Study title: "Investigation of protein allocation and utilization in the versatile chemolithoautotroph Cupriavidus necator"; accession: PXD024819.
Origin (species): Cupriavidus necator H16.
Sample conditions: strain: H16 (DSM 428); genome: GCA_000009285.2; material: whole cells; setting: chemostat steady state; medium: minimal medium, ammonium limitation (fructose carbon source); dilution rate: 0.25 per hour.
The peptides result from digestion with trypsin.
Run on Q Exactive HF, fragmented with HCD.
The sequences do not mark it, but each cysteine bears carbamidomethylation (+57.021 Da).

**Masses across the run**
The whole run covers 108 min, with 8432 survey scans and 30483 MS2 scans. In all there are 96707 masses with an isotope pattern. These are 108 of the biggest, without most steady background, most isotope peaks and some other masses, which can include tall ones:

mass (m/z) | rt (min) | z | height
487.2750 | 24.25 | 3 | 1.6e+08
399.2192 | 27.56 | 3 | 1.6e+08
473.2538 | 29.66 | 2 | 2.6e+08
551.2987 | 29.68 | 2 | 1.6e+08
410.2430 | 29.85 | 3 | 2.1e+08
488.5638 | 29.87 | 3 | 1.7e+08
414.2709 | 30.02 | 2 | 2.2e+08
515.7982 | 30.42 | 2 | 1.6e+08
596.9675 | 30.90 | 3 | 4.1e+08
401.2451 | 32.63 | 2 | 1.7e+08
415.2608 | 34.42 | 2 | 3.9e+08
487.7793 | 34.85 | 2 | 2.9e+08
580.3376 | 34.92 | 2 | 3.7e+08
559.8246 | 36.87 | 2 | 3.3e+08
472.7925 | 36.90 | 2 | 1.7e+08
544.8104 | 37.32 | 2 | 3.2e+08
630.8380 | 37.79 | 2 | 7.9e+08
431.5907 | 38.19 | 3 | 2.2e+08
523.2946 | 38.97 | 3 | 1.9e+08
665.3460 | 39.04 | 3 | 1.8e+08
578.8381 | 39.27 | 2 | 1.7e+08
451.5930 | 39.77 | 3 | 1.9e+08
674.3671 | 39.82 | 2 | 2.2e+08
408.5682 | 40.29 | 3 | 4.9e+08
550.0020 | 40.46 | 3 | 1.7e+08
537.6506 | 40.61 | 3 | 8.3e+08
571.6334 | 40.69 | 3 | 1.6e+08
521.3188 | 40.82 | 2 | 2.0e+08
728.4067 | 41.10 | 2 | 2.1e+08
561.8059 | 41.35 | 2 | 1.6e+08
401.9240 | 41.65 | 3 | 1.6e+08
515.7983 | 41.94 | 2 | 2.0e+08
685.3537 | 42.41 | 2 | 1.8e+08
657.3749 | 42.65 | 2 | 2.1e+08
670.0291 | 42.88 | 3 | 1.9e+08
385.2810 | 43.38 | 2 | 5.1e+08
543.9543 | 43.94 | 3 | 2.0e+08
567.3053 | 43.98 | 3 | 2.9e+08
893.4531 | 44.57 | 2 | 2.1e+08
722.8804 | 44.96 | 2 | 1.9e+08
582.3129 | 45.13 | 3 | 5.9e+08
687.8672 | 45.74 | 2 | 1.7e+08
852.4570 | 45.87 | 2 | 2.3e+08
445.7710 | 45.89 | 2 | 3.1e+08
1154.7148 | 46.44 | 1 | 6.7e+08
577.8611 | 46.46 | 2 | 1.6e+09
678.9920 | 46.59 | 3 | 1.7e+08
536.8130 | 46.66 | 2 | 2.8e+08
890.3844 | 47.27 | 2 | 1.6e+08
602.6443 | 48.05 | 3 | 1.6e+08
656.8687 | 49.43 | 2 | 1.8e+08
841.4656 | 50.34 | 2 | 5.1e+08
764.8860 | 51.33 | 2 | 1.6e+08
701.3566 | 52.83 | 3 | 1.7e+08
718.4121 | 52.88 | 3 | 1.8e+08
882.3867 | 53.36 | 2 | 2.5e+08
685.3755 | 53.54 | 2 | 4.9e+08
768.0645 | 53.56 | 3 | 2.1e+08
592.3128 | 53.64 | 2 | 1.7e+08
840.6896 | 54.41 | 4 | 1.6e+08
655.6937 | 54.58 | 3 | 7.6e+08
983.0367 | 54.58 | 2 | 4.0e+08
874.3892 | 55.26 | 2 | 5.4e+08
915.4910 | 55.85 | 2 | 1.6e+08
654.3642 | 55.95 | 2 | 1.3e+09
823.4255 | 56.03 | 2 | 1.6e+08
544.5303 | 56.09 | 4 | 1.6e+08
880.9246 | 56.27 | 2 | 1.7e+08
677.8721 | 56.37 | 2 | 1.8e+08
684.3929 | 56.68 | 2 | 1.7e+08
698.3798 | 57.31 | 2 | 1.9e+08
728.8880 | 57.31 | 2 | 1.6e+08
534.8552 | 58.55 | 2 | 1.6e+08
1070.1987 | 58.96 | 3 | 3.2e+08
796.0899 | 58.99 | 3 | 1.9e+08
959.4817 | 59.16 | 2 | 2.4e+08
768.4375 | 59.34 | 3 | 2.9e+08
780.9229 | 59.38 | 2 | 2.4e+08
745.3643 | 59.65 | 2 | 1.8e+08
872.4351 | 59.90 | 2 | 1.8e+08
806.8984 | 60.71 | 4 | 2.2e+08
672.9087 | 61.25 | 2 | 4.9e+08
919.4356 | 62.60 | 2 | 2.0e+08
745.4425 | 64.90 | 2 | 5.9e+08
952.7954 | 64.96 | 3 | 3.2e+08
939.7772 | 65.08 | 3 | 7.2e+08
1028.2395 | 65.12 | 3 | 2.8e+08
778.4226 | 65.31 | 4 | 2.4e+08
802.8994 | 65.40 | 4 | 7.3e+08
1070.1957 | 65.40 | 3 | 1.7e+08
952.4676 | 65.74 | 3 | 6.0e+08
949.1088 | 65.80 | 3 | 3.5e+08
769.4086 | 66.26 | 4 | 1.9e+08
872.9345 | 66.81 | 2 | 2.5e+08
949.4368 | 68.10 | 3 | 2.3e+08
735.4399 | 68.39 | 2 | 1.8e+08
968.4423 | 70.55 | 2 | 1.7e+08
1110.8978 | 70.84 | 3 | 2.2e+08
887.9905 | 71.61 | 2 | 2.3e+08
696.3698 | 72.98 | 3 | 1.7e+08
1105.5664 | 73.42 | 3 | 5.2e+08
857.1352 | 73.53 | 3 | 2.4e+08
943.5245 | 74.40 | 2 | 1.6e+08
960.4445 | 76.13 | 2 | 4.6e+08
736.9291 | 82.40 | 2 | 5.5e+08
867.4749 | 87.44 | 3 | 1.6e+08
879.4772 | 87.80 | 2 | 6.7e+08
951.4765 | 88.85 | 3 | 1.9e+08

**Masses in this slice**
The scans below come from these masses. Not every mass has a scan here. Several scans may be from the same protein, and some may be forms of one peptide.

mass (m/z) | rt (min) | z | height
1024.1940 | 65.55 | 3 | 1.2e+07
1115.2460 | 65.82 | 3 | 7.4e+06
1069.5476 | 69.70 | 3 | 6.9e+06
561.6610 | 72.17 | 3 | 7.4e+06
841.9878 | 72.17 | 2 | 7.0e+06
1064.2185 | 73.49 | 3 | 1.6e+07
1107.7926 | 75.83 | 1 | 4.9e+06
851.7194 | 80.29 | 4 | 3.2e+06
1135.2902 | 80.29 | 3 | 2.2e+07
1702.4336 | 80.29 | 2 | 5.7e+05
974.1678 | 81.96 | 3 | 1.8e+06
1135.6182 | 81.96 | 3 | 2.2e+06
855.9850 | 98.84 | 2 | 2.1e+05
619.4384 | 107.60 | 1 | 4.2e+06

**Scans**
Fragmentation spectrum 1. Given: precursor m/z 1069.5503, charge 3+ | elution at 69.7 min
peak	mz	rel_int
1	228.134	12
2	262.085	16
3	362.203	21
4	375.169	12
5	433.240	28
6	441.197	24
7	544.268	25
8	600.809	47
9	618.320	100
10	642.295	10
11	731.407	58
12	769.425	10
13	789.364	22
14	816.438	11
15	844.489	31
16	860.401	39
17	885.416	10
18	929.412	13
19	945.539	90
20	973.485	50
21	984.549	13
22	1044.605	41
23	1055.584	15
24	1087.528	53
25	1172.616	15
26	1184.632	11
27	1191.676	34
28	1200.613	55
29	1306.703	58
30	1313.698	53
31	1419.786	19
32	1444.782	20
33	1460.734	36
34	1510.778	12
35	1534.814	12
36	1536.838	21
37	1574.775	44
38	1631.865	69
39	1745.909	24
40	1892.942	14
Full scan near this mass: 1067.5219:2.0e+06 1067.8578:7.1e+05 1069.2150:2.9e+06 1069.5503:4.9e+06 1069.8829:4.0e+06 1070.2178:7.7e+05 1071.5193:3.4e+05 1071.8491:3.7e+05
Assignment: NREQNFALNLLM[Oxidation]NPDIDFVTLLGQAGTGK with an M+1 precursor (confident, 99%)
From: PhoH family protein (H16_A2270, Q0K9F4)
Annotation:
mz,ion
228.134,internal LN
262.085,internal M[Oxidation]N
362.203,y4
375.169,internal LM[Oxidation]N
433.240,y5
441.197,internal PDID
544.268,b9^2
600.809,b10^2
618.320,y7
642.295,b5
731.407,y8
789.364,b6
816.438,y16^2
844.489,y9
860.401,b7
885.416,b15-NH3^2
945.539,y10
973.485,b8
1044.605,y11
1087.528,b9
1172.616,a10
1191.676,y12
1200.613,b10
1306.703,y13
1313.698,b11
1419.786,y14
1460.734,b12
1510.778,b13-CH4SO
1534.814,y15
1574.775,b13
1631.865,y16
1745.909,y17
1892.942,y18

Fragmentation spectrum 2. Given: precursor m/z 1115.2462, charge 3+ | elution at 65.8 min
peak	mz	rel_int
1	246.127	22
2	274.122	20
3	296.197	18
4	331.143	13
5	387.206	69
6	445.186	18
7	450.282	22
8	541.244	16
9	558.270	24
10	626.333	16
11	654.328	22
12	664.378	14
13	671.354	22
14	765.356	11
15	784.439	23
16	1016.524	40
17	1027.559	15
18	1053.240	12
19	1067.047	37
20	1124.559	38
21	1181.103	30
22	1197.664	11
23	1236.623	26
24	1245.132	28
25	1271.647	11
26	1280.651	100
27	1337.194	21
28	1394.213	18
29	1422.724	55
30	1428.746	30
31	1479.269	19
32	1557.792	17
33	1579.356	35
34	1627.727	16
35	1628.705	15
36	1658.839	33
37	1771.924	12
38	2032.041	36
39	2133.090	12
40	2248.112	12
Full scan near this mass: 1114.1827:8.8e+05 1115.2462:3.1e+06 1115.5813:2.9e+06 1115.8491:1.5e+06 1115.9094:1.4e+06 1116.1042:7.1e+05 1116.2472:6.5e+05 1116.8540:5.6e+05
Assignment: IICLGNIAQIDTPYLTEGSSGLTYVVDRFK (confident, 98%)
From: PhoH family protein (H16_A2270, Q0K9F4)
Annotation:
mz,ion
246.127,internal IC-CO
274.122,internal IC
331.143,internal CLG
387.206,b3
445.186,internal CLGN
450.282,y3
654.328,b6-NH3
664.378,y5
671.354,b6
784.439,b7
1016.524,y18^2
1027.559,y8
1067.047,y19^2
1124.559,y20^2
1181.103,y21^2
1197.664,y10
1236.623,y22-NH3^2
1245.132,y22^2
1271.647,y23-H2O^2
1280.651,y23^2
1337.194,y24^2
1394.213,y25^2
1422.724,y26^2
1428.746,y13
1479.269,y27^2
1557.792,y14
1658.839,y15
1771.924,y16
2032.041,y18
2133.090,y19
2248.112,y20

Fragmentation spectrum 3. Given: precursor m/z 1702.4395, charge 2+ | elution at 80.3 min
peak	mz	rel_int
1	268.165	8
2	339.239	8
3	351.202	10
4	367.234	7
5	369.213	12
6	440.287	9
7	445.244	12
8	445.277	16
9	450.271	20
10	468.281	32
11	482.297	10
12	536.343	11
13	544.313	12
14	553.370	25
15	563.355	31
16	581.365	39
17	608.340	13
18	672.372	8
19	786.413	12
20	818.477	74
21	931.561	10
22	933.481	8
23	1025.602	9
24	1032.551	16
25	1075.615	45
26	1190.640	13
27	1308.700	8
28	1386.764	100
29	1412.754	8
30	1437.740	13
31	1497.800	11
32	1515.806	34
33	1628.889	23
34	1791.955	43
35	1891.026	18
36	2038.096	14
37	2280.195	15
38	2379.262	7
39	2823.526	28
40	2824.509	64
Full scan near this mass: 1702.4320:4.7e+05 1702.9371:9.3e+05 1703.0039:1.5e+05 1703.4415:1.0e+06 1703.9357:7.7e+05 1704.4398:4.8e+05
Assignment: LTGPLVPSFLVNQFVYLEPVDGSLPLYAQVK (confident, 99%)
From: PhoH family protein (H16_A2270, Q0K9F4)
Annotation:
mz,ion
268.165,internal GPL
351.202,b4-H2O
367.234,internal GPLV
369.213,b4
445.244,internal PSFL
445.277,y4
482.297,b5
544.313,internal PSFLV
553.370,a6
563.355,b6-H2O
581.365,b6
608.340,y5
672.372,internal PLYAQV
818.477,y7
931.561,y8
1025.602,b10
1075.615,y10
1190.640,y11
1386.764,y13
1497.800,y14-H2O
1515.806,y14
1628.889,y15
1791.955,y16
1891.026,y17
2038.096,y18
2280.195,y20
2379.262,y21

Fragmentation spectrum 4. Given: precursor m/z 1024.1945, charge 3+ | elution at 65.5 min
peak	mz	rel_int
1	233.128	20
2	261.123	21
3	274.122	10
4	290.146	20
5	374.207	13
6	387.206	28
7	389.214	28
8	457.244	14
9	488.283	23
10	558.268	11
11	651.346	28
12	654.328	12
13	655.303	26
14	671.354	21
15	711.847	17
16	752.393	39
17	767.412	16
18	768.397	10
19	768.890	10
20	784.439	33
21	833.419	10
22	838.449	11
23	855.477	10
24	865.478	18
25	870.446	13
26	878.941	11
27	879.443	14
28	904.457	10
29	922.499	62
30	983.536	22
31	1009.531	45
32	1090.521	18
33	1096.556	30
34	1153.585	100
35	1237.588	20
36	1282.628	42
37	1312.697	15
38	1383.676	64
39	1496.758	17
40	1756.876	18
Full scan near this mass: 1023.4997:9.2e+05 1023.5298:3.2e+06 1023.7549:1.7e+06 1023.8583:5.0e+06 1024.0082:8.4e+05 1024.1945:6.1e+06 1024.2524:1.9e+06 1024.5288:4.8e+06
Assignment: IICLGNIAQIDTPYLTEGSSGLTYVVDR with an M+2 precursor (confident, 99%)
From: PhoH family protein (H16_A2270, Q0K9F4)
Annotation:
mz,ion
233.128,internal PY-CO
261.123,internal PY
274.122,internal IC
290.146,y2
374.207,internal PYL
387.206,b3
389.214,y3
488.283,y4
651.346,y5
654.328,b6-NH3
671.354,b6
752.393,y6
767.412,b7-NH3
784.439,b7
838.449,b8-NH3
855.477,b8
865.478,y7
878.941,y16^2
879.443,y16^2+i
922.499,y8
983.536,b9
1009.531,y9
1096.556,y10
1153.585,y11
1282.628,y12
1312.697,b12
1383.676,y13
1496.758,y14
1756.876,y16

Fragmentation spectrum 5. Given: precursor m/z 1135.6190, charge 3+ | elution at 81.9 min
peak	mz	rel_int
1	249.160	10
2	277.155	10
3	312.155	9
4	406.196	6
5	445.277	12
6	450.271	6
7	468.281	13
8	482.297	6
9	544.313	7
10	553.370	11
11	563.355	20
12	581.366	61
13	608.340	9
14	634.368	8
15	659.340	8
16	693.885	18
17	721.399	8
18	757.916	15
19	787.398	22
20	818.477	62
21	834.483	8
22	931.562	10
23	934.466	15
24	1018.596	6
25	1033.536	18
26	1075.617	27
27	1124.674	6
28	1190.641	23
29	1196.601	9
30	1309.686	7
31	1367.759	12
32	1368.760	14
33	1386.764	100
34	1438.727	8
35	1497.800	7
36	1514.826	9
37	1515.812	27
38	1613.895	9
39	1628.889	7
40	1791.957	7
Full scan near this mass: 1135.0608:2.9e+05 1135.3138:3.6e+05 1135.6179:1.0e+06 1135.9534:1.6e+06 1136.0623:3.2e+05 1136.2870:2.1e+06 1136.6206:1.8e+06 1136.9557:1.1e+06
Relative to scan 3, this peptide measures about 0.97 Da heavier. Recurring here: that scan's y7, y8, y10, y11, y13, y14, y15 and y16.
Assignment: LTGPLVPSFLVN[Deamidated]QFVYLEPVDGSLPLYAQVK (fairly confident, 90%)
From: PhoH family protein (H16_A2270, Q0K9F4)
Annotation:
mz,ion
249.160,internal YL-CO
277.155,internal YL
312.155,internal PVD
406.196,internal YLE
445.277,y4
482.297,b5
544.313,internal PSFLV
553.370,a6
563.355,b6-H2O
581.366,b6
608.340,y5
659.340,internal PSFLVN[Deamidated]
693.885,y13^2
818.477,y7
931.562,y8
1018.596,y9
1075.617,y10
1124.674,b11
1190.641,y11
1367.759,b13
1368.760,y13-H2O
1386.764,y13
1497.800,b14-NH3
1514.826,b14
1515.812,y14
1613.895,b15
1628.889,y15
1791.957,y16

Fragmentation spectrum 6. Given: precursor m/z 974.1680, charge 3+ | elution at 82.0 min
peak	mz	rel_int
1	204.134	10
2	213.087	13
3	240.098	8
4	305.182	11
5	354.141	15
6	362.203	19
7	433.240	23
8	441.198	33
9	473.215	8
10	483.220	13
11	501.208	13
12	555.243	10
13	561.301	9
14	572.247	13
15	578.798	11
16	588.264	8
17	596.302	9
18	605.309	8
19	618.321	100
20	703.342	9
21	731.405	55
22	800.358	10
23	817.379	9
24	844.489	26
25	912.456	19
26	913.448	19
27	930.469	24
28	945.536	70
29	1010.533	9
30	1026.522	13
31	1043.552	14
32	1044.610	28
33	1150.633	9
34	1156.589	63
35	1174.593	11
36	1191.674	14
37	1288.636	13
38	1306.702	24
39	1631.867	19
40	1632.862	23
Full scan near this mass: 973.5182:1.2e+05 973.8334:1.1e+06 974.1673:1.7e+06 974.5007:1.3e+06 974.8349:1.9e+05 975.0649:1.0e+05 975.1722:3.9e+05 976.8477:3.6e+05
Assignment: EQNFALNLLMNPDIDFVTLLGQAGTGK with an M+1 precursor (confident, 99%)
From: PhoH family protein (H16_A2270, Q0K9F4)
Annotation:
mz,ion
204.134,y2
213.087,internal PD
240.098,b2-H2O
305.182,y3
354.141,b3-H2O
362.203,y4
433.240,y5
441.198,internal PDID
501.208,b4-H2O
561.301,y6
572.247,b5-H2O
588.264,internal PDIDF
618.321,y7
703.342,b6
731.405,y8
800.358,b7-NH3
817.379,b7
844.489,y9
912.456,b8-H2O
913.448,b8-NH3
930.469,b8
945.536,y10
1026.522,b9-NH3
1043.552,b9
1044.610,y11
1156.589,b10-H2O
1174.593,b10
1191.674,y12
1288.636,b11
1306.702,y13
1631.867,y16
1632.862,y16+i

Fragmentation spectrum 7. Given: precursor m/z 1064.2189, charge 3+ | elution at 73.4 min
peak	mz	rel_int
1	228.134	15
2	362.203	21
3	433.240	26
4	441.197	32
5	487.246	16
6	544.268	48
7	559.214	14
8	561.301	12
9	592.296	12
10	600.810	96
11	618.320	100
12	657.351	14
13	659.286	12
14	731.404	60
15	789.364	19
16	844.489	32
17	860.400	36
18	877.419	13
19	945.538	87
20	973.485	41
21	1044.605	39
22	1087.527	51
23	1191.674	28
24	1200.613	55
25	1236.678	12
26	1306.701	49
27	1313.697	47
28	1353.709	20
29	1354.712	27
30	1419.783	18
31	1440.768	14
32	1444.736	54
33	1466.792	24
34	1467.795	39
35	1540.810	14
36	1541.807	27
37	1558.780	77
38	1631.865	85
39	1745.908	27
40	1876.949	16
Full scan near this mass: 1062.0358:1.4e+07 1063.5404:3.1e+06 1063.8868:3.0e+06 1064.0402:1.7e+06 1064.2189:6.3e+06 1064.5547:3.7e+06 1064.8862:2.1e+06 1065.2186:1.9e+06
Assignment: NREQNFALNLLMNPDIDFVTLLGQAGTGK with an M+1 precursor (confident, 99%)
From: PhoH family protein (H16_A2270, Q0K9F4)
Annotation:
mz,ion
228.134,internal LN
362.203,y4
433.240,y5
441.197,internal PDID
487.246,b8^2
544.268,b9^2
561.301,y6
592.296,b10-NH3^2
600.810,b10^2
618.320,y7
657.351,b11^2
731.404,y8
789.364,b6
844.489,y9
860.400,b7
877.419,b15-NH3^2
945.538,y10
973.485,b8
1044.605,y11
1087.527,b9
1191.674,y12
1200.613,b10
1306.701,y13
1313.697,b11
1419.783,y14
1444.736,b12
1558.780,b13
1631.865,y16
1745.908,y17
1876.949,y18

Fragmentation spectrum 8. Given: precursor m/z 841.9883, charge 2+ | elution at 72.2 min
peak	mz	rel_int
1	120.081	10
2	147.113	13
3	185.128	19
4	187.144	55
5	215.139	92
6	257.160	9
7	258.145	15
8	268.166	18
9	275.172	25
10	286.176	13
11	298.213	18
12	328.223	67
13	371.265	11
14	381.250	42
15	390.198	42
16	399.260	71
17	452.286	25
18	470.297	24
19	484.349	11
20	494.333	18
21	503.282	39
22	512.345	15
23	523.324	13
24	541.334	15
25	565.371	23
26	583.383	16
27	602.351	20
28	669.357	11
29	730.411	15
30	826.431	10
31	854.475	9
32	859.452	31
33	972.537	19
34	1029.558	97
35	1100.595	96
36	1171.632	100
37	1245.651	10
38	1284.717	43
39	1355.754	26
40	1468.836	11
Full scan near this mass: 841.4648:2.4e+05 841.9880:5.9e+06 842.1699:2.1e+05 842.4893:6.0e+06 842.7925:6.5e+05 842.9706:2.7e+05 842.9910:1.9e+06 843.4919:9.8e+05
Assignment: TLLALAAGLEQVLDQK (confident, 99%)
From: PhoH family protein (H16_A2270, Q0K9F4)
Annotation:
mz,ion
147.113,y1
185.128,internal LA
187.144,a2
215.139,b2
257.160,y2-H2O
258.145,y2-NH3
275.172,y2
298.213,internal LLA
328.223,b3
371.265,a4
381.250,b4-H2O
390.198,y3
399.260,b4
484.349,a5
494.333,b5-H2O
503.282,y4
512.345,b5
565.371,b6-H2O
583.383,b6
602.351,y5
730.411,y6
859.452,y7
972.537,y8
1029.558,y9
1100.595,y10
1171.632,y11
1284.717,y12
1355.754,y13
1468.836,y14

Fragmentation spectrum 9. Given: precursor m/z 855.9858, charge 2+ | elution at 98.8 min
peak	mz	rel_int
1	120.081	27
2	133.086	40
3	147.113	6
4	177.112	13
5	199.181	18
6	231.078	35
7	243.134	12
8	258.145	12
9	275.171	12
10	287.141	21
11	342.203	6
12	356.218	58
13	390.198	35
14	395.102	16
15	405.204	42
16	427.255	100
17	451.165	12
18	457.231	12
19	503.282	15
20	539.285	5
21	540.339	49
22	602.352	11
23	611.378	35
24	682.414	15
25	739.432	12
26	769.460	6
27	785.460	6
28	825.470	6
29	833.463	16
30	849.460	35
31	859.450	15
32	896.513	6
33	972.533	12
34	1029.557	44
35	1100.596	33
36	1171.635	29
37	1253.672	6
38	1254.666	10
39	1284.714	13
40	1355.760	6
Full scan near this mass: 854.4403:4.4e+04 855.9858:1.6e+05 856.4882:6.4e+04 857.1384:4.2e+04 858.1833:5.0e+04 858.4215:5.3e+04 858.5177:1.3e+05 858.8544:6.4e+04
Relative to scan 8, the neutral mass is about 28.00 Da heavier. The peaks in common include scan 8's y5, y7, y8, y9, y10, y11, y12 and y13. Shifted by that mass: that scan's b2 to 243.134, b3 to 356.218, b4 to 427.255, b5 to 540.339, b6 to 611.378.
Assignment: [Formyl]-TLLALAAGLEQVLDQK (fairly confident, 90%)
From: PhoH family protein (H16_A2270, Q0K9F4)
Annotation:
mz,ion
147.113,y1
243.134,b2
258.145,y2-NH3
275.171,y2
356.218,b3
390.198,y3
427.255,b4
503.282,y4
540.339,b5
602.352,y5
611.378,b6
682.414,b7
739.432,b8
859.450,y7
972.533,y8
1029.557,y9
1100.596,y10
1171.635,y11
1284.714,y12
1355.760,y13

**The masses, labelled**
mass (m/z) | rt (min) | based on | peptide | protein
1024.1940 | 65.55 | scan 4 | IICLGNIAQIDTPYLTEGSSGLTYVVDR with an M+2 precursor | PhoH family protein (Q0K9F4)
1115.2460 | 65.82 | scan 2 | IICLGNIAQIDTPYLTEGSSGLTYVVDRFK | PhoH family protein (Q0K9F4)
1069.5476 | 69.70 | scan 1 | NREQNFALNLLM[Oxidation]NPDIDFVTLLGQAGTGK with an M+1 precursor | PhoH family protein (Q0K9F4)
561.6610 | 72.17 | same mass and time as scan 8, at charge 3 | TLLALAAGLEQVLDQK | PhoH family protein (Q0K9F4)
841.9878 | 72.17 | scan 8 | TLLALAAGLEQVLDQK | PhoH family protein (Q0K9F4)
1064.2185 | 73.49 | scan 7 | NREQNFALNLLMNPDIDFVTLLGQAGTGK with an M+1 precursor | PhoH family protein (Q0K9F4)
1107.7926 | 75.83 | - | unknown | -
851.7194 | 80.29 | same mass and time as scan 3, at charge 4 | LTGPLVPSFLVNQFVYLEPVDGSLPLYAQVK | PhoH family protein (Q0K9F4)
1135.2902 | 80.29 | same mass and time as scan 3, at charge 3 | LTGPLVPSFLVNQFVYLEPVDGSLPLYAQVK | PhoH family protein (Q0K9F4)
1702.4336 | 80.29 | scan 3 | LTGPLVPSFLVNQFVYLEPVDGSLPLYAQVK | PhoH family protein (Q0K9F4)
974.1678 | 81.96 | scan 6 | EQNFALNLLMNPDIDFVTLLGQAGTGK with an M+1 precursor | PhoH family protein (Q0K9F4)
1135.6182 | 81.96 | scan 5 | LTGPLVPSFLVN[Deamidated]QFVYLEPVDGSLPLYAQVK | PhoH family protein (Q0K9F4)
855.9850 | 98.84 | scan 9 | [Formyl]-TLLALAAGLEQVLDQK | PhoH family protein (Q0K9F4)
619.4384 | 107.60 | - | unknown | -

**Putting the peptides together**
- Scans 1, 2, 3, 4, 5, 6, 7, 8 and 9: 6 peptides of PhoH family protein (H16_A2270, Q0K9F4). These scans cover residues 299-329, 358-402 and 512-541 of its 567 residues.